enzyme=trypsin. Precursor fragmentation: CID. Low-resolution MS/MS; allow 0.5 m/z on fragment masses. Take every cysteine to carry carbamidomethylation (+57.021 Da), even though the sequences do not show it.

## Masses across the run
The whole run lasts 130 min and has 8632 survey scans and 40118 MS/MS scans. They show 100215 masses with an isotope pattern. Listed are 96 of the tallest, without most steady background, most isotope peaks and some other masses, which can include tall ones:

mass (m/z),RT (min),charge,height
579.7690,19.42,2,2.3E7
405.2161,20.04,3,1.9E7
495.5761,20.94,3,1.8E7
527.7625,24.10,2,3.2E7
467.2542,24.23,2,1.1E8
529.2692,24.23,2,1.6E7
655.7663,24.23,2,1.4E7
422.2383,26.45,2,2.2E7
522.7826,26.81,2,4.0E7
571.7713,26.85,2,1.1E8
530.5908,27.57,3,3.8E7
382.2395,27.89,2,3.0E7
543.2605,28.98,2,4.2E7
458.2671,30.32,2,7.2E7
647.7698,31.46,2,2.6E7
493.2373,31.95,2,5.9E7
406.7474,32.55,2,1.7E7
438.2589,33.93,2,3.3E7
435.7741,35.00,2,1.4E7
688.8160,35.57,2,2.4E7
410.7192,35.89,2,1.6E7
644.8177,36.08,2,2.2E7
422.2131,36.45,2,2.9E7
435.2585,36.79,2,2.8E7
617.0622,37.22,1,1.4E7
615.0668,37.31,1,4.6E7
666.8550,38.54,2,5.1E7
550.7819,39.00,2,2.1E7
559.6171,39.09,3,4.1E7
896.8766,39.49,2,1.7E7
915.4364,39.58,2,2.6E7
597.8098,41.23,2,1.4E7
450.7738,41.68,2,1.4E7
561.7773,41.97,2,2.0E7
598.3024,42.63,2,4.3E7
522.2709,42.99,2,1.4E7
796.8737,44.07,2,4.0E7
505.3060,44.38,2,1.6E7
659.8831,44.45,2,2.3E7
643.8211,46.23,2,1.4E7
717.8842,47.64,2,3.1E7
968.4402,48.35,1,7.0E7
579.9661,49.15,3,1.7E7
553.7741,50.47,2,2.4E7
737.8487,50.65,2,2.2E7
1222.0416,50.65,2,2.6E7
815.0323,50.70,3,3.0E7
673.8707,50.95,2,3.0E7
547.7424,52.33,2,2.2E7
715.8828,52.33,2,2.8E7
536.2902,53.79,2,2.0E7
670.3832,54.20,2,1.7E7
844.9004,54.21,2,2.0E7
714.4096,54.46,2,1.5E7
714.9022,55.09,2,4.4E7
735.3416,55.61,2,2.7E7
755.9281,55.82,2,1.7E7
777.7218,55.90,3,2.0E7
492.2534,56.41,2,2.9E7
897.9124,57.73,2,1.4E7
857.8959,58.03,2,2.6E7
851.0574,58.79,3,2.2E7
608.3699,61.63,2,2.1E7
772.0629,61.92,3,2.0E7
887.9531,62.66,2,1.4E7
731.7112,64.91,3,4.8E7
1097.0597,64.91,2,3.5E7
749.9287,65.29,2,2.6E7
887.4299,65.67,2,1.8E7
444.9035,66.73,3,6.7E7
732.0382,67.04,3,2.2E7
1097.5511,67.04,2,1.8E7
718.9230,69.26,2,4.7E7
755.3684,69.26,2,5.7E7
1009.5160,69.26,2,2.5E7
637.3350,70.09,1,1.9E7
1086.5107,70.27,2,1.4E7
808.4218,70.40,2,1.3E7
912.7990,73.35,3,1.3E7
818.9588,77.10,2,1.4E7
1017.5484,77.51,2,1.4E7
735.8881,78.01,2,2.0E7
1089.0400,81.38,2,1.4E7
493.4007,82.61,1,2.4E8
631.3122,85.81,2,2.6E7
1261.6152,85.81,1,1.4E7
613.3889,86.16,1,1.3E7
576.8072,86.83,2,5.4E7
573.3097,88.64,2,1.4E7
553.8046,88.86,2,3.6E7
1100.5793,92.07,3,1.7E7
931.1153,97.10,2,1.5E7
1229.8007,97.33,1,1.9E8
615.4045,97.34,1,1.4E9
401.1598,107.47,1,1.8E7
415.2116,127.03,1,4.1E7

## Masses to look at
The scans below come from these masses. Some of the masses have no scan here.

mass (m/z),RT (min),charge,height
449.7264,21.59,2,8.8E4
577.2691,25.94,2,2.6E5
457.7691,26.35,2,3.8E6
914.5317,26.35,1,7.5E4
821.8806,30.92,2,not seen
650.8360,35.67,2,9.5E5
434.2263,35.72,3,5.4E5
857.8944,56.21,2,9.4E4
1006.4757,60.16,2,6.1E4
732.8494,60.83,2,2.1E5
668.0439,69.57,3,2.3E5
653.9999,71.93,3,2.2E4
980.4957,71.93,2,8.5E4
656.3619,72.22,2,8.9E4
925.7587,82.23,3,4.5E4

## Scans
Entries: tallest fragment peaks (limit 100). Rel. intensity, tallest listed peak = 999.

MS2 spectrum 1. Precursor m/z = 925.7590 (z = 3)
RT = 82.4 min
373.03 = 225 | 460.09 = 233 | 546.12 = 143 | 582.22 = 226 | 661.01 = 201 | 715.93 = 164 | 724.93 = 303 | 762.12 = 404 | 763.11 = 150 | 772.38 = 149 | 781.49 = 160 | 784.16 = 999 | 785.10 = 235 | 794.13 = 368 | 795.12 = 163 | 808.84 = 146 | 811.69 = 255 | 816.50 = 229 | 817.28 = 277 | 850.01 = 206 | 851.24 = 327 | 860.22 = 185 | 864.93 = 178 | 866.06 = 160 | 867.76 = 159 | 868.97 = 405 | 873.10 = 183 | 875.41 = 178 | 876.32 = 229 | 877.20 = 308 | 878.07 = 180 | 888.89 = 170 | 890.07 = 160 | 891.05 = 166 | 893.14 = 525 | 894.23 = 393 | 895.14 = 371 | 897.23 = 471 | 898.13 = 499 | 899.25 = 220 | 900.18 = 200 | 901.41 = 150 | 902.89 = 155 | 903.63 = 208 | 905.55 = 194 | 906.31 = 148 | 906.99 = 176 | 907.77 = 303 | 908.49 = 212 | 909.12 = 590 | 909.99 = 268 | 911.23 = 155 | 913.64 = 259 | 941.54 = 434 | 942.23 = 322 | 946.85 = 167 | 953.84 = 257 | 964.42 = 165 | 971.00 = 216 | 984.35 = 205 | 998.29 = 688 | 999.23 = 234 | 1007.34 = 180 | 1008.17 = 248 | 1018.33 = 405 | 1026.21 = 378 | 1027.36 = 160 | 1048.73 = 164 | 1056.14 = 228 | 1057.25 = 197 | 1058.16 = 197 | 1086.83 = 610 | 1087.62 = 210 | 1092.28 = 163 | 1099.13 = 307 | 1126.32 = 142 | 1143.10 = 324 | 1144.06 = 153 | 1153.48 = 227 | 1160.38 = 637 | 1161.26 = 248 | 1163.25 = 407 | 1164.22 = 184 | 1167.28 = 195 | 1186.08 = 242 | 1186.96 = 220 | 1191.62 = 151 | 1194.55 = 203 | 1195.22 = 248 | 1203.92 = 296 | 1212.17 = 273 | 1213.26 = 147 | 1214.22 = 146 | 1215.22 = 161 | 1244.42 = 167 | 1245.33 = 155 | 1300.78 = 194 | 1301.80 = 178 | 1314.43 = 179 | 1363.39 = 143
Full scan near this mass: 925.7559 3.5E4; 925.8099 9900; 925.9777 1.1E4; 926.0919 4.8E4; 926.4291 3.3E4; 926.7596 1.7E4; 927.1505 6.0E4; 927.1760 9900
Assignment: unknown

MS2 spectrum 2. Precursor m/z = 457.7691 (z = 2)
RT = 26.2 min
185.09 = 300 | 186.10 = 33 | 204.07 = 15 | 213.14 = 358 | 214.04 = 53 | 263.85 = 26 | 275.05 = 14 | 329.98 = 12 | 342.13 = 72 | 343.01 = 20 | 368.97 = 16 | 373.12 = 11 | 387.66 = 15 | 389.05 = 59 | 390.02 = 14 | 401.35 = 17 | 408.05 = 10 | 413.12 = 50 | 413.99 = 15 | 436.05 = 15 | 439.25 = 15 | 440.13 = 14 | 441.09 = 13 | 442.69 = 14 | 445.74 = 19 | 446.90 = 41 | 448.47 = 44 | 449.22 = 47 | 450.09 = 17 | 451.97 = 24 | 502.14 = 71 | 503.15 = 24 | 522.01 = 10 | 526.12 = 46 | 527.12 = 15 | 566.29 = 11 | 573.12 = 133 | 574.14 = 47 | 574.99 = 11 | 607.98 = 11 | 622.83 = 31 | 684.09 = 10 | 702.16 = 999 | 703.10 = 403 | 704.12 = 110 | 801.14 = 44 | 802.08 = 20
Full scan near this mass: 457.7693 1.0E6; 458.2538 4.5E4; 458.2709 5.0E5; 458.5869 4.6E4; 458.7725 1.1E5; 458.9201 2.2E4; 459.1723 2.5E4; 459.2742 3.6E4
Assignment: IVEALNAGK (99%)
Identified fragments:
y7 702.16
y7 isotope 703.10
b2 213.14
a2 185.09
y6 573.12
b3 342.13
y5 502.14
y4 389.05
b4 413.12
y6 isotope 574.14
b5 526.12
y8 801.14
y5 isotope 503.15
y8 isotope 802.08
b4 isotope 413.99
b5 isotope 527.12
y4 isotope 390.02

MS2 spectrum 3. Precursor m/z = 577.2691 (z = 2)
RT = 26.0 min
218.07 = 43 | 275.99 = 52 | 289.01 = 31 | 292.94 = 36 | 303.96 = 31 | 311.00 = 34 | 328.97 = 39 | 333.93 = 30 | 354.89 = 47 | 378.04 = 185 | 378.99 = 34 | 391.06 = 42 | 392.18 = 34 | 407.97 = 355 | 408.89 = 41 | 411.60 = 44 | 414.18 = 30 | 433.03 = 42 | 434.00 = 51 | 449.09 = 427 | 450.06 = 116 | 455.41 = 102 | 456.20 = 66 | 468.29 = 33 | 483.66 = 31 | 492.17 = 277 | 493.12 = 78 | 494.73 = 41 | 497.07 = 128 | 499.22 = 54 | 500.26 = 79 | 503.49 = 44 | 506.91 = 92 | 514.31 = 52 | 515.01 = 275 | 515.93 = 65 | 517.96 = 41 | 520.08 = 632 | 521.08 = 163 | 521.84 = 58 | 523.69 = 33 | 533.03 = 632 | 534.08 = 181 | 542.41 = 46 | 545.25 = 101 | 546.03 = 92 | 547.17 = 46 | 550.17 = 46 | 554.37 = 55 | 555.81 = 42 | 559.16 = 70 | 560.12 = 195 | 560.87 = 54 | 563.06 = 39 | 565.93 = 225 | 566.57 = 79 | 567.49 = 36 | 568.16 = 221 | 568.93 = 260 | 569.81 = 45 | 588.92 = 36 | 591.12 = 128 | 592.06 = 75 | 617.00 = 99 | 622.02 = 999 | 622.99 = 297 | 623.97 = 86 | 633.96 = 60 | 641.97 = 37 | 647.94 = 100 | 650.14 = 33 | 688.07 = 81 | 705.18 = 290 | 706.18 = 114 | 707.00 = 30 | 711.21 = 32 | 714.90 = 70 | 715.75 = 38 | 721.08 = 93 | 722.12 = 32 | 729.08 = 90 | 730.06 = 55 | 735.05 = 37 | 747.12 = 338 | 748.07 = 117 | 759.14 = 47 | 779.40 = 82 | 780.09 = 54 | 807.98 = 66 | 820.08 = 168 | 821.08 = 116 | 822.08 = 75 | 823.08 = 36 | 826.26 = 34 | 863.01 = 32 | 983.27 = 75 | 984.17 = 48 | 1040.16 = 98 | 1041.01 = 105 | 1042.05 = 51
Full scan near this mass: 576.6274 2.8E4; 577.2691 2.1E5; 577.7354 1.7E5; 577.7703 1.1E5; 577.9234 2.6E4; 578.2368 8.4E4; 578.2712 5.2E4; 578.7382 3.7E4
Assignment: IGYDNAAACAK (99%)
Identified fragments:
y5 520.08
y4 or b4 449.09
y7 or b7 705.18
y9++ 492.17
precursor-H2O++ 568.16
y3 378.04
y5 isotope 521.08
y6 591.12
y10 1040.16
y9 983.27
y9 isotope 984.17
y2 218.07
b5 563.06
y3 isotope 378.99

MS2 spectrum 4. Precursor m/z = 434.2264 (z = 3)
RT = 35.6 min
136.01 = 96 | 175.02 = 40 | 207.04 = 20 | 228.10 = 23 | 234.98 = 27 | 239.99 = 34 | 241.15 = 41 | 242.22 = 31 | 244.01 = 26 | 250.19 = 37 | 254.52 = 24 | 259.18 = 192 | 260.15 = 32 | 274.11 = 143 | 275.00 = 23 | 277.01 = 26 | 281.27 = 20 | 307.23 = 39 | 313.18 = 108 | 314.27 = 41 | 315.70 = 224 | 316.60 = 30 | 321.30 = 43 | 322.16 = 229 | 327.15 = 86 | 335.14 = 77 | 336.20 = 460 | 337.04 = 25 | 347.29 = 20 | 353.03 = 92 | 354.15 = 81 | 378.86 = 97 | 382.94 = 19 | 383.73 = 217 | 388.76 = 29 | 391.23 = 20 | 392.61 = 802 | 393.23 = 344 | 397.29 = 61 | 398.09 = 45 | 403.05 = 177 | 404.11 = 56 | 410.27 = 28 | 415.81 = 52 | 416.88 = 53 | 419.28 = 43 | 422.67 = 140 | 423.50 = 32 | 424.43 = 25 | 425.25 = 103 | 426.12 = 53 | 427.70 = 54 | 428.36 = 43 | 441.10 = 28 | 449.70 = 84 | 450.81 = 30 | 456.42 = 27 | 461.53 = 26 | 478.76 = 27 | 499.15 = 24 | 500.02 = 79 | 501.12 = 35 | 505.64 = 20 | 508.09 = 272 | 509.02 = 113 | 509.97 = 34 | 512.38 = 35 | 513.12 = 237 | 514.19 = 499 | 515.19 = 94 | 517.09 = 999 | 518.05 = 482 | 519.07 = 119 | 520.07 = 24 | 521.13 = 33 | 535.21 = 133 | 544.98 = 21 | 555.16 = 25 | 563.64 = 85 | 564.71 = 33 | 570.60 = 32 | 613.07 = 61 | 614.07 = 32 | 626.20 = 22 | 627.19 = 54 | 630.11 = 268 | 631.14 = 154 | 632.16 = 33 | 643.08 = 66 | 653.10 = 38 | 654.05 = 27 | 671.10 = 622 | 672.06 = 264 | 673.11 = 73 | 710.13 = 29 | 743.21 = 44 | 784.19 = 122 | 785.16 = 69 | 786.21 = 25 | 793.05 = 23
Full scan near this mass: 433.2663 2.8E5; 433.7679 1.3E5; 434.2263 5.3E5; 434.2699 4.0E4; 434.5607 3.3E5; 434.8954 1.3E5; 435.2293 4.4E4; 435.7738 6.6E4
Assignment: HLQEYLNEVR (99%)
Identified fragments:
y4 517.09
b6++ 392.61
b5 671.10
b8++ 514.19
b5++ 336.20
b4 508.09
y5 630.11
b5 isotope 672.06
y5++ 315.70
b6-H2O++ 383.73
y4++ 259.18
y3 403.05
y2 274.11
b6 784.19
b4 isotope 509.02
imm Y 136.01
b5-H2O++ 327.15
b9++ 563.64
b7++ 449.70
b6 isotope 785.16
y3 isotope 404.11
y1 175.02
y4-H2O 499.15

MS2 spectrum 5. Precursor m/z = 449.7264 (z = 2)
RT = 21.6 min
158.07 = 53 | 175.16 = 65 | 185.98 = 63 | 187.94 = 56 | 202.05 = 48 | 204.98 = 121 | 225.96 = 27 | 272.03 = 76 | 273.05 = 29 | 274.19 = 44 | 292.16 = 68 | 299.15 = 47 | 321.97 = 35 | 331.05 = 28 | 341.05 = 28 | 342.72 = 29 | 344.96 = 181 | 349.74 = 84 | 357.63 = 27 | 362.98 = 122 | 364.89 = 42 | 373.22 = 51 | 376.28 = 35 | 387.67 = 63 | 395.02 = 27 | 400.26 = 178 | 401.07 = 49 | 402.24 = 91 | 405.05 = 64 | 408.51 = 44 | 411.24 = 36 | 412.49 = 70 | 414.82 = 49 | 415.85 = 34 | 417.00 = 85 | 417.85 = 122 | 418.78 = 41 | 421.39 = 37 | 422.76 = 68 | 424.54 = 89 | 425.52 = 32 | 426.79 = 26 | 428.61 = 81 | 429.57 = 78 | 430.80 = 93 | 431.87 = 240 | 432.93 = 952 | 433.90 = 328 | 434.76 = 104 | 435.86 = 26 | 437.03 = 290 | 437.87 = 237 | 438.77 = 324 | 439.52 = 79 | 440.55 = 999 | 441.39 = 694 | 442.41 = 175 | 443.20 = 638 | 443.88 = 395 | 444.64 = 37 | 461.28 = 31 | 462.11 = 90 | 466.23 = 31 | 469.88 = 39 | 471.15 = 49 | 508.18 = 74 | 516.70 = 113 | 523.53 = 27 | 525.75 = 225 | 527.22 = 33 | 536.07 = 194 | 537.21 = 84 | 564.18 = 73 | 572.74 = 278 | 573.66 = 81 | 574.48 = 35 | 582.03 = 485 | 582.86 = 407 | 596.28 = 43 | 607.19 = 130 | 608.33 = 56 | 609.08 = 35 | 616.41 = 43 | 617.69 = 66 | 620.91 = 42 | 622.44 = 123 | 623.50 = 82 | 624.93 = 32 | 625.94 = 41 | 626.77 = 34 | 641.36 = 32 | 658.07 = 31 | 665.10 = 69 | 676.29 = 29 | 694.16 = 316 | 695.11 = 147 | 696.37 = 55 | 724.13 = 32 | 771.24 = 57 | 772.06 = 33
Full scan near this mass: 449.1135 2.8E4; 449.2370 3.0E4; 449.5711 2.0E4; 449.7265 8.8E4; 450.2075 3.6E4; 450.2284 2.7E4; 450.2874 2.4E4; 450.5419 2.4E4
Assignment: GM[+15.9949]SAVYVR (99%)
Identified fragments:
precursor-H2O++ 440.55
y6 694.16
y3 437.03
y4 536.07
b4-H2O 344.96
y6 isotope 695.11
y5 607.19
b4 362.98
b2 204.98
b5 462.11
y4 isotope 537.21
y5 isotope 608.33
b7 724.13

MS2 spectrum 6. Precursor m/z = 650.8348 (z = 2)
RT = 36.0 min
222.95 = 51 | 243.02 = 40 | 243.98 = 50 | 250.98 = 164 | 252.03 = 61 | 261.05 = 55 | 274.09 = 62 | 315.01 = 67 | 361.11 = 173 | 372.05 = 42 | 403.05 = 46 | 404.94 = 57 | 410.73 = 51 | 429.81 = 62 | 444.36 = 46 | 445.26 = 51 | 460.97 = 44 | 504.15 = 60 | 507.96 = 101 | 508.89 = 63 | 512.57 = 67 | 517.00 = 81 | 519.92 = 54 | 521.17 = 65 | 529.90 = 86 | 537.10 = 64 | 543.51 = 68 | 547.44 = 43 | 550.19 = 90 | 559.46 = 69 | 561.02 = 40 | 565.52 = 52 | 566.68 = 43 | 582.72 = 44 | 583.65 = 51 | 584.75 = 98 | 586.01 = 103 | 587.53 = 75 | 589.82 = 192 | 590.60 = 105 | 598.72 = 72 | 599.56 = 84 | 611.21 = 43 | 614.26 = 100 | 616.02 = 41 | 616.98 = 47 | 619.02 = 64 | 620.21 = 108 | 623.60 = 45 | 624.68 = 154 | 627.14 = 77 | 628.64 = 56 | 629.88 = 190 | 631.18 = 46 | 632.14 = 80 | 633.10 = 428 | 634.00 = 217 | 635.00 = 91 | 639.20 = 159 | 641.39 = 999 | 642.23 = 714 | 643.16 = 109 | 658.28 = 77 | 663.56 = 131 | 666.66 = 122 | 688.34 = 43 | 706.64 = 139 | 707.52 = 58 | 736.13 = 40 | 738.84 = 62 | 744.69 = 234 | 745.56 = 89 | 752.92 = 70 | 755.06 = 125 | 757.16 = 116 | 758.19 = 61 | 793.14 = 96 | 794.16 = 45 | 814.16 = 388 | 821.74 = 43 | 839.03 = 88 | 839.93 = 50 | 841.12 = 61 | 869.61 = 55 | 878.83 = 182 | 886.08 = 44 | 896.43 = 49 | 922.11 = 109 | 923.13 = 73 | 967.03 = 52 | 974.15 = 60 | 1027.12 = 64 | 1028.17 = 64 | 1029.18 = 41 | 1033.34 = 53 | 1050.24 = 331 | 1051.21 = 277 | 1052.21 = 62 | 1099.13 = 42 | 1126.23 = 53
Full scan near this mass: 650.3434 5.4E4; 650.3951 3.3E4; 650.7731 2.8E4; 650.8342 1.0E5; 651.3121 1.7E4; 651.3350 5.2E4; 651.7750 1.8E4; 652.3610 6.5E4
The same neutral mass as scan 4, at another charge and at about the same time. The peaks in common include scan 4's b4, y2, y3, y4 and y5.
Assignment: HLQEYLNEVR (99%)
Identified fragments:
precursor-H2O++ 641.39
y8 1050.24
y8 isotope 1051.21
y5 629.88
b3-H2O 361.11
b2 250.98
y7 922.11
b4 507.96
y6 793.14
y4 517.00
y7 isotope 923.13
b8 1027.12
y2 274.09
y8-NH3 1033.34
b9 1126.23
a2 222.95
y3 403.05
y6 isotope 794.16

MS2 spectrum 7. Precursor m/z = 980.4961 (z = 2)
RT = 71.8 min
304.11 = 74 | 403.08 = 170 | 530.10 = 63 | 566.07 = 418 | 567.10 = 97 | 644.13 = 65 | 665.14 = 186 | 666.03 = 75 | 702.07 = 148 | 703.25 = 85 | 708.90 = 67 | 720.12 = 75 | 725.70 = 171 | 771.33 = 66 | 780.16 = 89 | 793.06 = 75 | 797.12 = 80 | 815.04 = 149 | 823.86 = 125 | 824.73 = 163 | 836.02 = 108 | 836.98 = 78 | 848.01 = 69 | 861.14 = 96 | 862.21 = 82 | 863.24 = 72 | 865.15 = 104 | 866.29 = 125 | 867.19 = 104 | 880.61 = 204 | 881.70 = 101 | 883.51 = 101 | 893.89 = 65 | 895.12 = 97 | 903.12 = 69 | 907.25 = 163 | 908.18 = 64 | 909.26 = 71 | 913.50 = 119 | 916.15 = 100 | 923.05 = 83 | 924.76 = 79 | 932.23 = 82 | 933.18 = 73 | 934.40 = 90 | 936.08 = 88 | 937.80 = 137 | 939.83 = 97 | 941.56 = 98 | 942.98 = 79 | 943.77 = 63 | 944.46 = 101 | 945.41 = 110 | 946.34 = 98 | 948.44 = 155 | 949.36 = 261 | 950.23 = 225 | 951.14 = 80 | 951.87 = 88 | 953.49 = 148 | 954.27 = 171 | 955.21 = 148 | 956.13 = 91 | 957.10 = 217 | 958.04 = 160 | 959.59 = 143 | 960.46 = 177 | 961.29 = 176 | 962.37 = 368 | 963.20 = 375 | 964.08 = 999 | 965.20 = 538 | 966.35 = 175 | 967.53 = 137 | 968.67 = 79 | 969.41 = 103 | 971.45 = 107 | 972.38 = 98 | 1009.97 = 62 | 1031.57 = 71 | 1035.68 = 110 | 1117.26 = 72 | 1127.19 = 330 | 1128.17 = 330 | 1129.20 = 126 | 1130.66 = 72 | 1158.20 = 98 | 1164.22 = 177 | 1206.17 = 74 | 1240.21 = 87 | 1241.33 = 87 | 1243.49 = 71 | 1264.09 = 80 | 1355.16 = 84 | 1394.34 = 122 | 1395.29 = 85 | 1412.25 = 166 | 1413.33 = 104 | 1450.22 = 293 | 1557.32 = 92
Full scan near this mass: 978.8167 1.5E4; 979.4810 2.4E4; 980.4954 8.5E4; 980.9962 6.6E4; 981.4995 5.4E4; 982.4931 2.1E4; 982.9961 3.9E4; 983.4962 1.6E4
Assignment: ISISFGDLYGNQVYVER (99%)
Identified fragments:
y8 964.08
y8 isotope 965.20
y4 566.07
y9 1127.19
y5 665.14
y3 403.08
y7 907.25
b7-H2O 702.07
y14++ 823.86
precursor-H2O++ 971.45
y4 isotope 567.10
y13++ 780.16
b7-H2O isotope 703.25
y5 isotope 666.03
b7 720.12
y2 304.11
y13-H2O++ 771.33
y7 isotope 908.18
b5-H2O 530.10

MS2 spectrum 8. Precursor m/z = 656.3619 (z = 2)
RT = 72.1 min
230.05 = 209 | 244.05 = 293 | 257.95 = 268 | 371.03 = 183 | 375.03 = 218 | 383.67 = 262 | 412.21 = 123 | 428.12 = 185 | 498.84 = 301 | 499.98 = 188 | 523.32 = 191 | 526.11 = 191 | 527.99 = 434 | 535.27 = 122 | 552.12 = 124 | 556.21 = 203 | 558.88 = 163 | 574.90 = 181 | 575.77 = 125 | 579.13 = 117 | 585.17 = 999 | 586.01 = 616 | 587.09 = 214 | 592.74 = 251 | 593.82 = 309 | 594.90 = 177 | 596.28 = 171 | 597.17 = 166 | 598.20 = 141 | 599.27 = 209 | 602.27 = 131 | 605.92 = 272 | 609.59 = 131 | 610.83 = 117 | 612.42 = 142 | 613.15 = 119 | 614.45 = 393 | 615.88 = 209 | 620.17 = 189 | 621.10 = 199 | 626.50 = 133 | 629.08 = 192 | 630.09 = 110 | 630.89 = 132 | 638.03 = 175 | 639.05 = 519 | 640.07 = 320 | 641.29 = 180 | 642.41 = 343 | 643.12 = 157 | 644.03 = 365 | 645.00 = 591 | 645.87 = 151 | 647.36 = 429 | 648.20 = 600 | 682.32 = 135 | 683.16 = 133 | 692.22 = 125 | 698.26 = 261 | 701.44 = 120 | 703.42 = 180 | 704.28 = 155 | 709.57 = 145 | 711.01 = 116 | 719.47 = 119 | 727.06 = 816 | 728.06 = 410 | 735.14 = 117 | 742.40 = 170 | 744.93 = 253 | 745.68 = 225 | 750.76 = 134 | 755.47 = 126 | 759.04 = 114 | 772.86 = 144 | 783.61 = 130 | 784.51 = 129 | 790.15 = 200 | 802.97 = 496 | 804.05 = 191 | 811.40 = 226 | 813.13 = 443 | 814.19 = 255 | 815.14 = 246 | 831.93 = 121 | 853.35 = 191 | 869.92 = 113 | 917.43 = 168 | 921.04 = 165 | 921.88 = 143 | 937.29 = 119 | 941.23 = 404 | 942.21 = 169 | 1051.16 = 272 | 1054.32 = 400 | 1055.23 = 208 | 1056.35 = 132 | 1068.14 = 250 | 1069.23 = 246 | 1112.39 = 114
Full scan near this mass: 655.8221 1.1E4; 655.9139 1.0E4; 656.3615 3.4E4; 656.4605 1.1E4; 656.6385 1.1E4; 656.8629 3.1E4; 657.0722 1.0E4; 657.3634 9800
Assignment: WALQDIPIMPK (99%)
Identified fragments:
y5 585.17
b6 727.06
y7 813.13
y9++ 527.99
precursor-H2O++ 647.36
b6 isotope 728.06
y8 941.23
y9 1054.32
b4 498.84
y2 244.05
b2 257.95
y6 698.26
y7 isotope 814.19
y3 375.03
a2 230.05
y9 isotope 1055.23
b3 371.03
y8 isotope 942.21
b8 937.29

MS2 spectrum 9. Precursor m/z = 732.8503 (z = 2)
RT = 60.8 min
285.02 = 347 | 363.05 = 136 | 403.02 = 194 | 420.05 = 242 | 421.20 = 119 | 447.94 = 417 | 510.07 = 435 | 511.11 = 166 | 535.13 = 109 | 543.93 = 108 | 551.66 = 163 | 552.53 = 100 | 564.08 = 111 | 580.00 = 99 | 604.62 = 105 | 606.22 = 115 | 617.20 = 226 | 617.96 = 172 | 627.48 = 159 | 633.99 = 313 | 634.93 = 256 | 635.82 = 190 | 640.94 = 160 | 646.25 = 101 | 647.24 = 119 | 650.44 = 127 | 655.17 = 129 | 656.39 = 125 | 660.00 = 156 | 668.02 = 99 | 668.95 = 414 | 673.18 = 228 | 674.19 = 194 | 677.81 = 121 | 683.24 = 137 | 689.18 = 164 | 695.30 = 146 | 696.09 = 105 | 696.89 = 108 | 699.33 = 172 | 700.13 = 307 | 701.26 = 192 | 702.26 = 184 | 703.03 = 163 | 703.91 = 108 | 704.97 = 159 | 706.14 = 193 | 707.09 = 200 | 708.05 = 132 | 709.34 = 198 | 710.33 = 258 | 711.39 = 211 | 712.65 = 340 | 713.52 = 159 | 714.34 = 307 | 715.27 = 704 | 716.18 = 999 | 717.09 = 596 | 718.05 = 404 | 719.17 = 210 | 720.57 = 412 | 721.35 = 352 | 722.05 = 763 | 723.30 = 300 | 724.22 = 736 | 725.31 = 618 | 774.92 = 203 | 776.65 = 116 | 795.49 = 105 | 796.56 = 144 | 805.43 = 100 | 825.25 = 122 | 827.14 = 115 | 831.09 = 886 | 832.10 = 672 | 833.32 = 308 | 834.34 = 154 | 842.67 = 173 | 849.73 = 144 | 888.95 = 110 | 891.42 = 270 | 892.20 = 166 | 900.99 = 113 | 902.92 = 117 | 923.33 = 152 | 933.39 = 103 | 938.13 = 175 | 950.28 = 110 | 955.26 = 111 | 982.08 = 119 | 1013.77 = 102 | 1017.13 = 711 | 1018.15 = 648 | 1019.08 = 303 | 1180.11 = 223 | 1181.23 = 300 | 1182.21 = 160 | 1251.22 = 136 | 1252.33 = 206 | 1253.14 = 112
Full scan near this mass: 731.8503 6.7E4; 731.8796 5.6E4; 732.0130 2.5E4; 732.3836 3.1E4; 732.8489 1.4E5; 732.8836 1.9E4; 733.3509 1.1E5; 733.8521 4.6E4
Assignment: VNAYWTGYFTSR (99%)
Identified fragments:
y7 831.09
y8 1017.13
y4 510.07
b4 447.94
b3 285.02
b5 633.99
a4 420.05
y5 673.18
y9 1180.11
b8-NH3 938.13
y4 isotope 511.11
y11++ 683.24
y10 1251.22
y3 363.05
b8 955.26

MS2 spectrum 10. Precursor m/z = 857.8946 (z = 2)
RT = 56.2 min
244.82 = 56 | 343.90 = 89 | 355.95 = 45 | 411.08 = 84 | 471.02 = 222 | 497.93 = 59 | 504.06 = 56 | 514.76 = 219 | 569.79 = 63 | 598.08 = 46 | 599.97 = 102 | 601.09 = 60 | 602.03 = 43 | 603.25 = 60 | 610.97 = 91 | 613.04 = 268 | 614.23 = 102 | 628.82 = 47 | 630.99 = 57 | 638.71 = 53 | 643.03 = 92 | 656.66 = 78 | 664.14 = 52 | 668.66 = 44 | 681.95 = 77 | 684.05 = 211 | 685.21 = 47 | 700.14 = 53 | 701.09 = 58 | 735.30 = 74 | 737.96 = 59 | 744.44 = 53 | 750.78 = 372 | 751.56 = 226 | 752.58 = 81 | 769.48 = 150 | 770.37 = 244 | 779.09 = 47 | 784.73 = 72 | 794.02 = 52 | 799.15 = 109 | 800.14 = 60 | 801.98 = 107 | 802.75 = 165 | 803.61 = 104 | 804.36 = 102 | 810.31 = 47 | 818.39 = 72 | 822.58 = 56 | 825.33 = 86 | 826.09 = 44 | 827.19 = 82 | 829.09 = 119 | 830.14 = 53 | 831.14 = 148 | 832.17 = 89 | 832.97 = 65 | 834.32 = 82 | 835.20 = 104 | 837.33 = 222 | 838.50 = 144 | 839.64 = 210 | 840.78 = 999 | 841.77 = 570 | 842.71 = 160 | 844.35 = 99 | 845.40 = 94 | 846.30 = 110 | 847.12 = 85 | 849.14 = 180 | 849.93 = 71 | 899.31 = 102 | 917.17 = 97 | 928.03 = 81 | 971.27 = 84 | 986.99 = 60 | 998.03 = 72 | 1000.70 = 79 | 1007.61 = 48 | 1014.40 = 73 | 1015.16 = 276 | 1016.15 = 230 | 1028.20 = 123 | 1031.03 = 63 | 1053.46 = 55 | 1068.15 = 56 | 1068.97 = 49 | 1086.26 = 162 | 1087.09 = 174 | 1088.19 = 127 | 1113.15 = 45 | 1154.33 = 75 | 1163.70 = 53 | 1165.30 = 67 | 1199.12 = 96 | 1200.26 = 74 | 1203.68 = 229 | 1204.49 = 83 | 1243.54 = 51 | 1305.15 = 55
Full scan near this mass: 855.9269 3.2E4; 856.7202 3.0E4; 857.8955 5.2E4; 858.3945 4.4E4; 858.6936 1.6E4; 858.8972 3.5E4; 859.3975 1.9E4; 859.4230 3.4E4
Assignment: LTWDLASEDADSYTK (99%)
Identified fragments:
y13++ 750.78
y9 1015.16
y5 613.04
y6 684.05
y10 1086.26
y7 799.15
y5 isotope 614.23
y11 or b11-H2O 1199.12
y3 411.08
y8 928.03
y7 isotope 800.14
y10-H2O 1068.15
b6 700.14
y6 isotope 685.21

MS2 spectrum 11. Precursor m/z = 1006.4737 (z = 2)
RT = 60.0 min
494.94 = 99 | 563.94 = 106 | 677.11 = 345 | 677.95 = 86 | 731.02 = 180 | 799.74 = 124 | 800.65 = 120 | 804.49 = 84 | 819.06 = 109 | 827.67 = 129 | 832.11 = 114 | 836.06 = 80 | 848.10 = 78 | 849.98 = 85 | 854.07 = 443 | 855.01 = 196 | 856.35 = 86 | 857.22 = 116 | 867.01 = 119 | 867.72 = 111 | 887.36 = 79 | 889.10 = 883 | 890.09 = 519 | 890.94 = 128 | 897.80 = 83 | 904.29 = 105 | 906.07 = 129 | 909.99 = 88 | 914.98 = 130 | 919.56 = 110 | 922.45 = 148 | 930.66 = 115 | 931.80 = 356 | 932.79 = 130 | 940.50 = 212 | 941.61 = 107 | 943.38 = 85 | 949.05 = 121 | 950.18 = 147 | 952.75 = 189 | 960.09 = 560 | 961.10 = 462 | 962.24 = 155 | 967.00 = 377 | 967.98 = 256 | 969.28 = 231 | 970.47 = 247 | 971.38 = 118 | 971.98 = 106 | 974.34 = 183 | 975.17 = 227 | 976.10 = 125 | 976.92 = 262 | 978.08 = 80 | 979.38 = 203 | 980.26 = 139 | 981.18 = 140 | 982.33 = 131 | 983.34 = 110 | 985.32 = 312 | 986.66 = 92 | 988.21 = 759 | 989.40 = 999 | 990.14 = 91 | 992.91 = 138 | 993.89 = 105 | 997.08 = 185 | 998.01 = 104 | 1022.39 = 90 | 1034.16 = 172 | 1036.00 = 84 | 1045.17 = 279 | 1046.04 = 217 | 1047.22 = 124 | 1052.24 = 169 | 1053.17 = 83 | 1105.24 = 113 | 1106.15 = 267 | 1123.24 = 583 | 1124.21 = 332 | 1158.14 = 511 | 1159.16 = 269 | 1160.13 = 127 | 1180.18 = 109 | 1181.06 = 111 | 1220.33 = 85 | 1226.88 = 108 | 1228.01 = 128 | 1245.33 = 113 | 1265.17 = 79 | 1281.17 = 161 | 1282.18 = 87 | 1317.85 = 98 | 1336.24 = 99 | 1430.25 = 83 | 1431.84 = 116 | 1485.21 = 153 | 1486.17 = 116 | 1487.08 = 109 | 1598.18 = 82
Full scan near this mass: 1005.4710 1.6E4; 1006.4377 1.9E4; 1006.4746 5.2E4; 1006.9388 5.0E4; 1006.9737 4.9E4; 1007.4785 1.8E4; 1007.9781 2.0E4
Assignment: SNVILGM[+15.9949]TGYAPDPEEFR (99%)
Identified fragments:
y7 889.10
y9 1123.24
y8 960.09
y7 isotope 890.09
y5 677.11
y9 isotope 1124.21
b7 731.02
b10 1052.24
y11 1281.17
y14++ 799.74
b8 832.11
b11-H2O or y9-H2O 1105.24
y10 1180.18
y11 isotope 1282.18
y15++ 856.35
y5 isotope 677.95
b12 1220.33
b10 isotope 1053.17
y15-NH3++ 848.10

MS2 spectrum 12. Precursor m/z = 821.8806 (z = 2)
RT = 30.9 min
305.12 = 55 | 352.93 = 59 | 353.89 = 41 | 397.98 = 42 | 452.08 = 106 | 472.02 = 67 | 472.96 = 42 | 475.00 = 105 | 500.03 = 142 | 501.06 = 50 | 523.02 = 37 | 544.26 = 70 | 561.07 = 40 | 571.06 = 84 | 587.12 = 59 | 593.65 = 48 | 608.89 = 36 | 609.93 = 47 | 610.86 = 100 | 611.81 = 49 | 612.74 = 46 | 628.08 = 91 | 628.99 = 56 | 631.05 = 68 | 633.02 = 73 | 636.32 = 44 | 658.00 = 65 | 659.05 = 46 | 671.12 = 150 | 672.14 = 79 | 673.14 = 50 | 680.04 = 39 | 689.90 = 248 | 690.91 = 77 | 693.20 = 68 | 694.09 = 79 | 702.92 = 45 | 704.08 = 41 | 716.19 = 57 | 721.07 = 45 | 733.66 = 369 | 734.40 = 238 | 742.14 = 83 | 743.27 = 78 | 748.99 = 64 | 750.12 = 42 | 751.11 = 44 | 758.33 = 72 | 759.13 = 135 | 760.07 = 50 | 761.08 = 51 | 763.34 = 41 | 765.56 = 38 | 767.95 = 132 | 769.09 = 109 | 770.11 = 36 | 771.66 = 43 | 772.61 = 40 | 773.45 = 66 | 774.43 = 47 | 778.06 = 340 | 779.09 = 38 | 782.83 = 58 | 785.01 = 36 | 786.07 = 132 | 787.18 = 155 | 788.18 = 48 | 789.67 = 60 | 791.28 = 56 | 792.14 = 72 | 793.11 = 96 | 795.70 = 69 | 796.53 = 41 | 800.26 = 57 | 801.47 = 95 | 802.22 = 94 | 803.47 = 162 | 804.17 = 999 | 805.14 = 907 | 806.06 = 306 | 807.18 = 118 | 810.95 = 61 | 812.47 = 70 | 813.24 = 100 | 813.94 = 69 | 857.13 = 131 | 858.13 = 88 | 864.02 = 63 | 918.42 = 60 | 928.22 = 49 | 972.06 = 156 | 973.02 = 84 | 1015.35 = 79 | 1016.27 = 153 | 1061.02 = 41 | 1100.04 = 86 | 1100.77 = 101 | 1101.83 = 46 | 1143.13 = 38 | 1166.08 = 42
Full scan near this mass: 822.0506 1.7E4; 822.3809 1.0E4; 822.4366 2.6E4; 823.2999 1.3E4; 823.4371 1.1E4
Assignment: [-17.0265]-QTASEGASADAPVAQEK (99%)
Identified fragments:
b11 972.06
y6 671.12
b5 500.03
b9 786.07
y8 857.13
y4 475.00
b7-NH3 610.86
b7 628.08
y8 isotope 858.13
b11 isotope 973.02
y7 742.14
y10 1015.35
y6 isotope 672.14
a5 472.02
b4-H2O 352.93
b5 isotope 501.06
b7-NH3 isotope 611.81
y9 928.22
b7-H2O 609.93

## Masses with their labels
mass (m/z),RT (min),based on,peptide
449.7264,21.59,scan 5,GM[+15.9949]SAVYVR
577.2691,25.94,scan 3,IGYDNAAACAK
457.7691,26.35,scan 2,IVEALNAGK
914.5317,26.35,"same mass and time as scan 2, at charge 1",IVEALNAGK
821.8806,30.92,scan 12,[-17.0265]-QTASEGASADAPVAQEK
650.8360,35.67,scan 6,HLQEYLNEVR
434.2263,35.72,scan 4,HLQEYLNEVR
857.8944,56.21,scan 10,LTWDLASEDADSYTK
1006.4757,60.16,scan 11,SNVILGM[+15.9949]TGYAPDPEEFR
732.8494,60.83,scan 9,VNAYWTGYFTSR
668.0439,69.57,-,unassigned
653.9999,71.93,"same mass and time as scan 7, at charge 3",ISISFGDLYGNQVYVER
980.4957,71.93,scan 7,ISISFGDLYGNQVYVER
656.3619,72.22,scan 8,WALQDIPIMPK
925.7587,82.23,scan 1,unassigned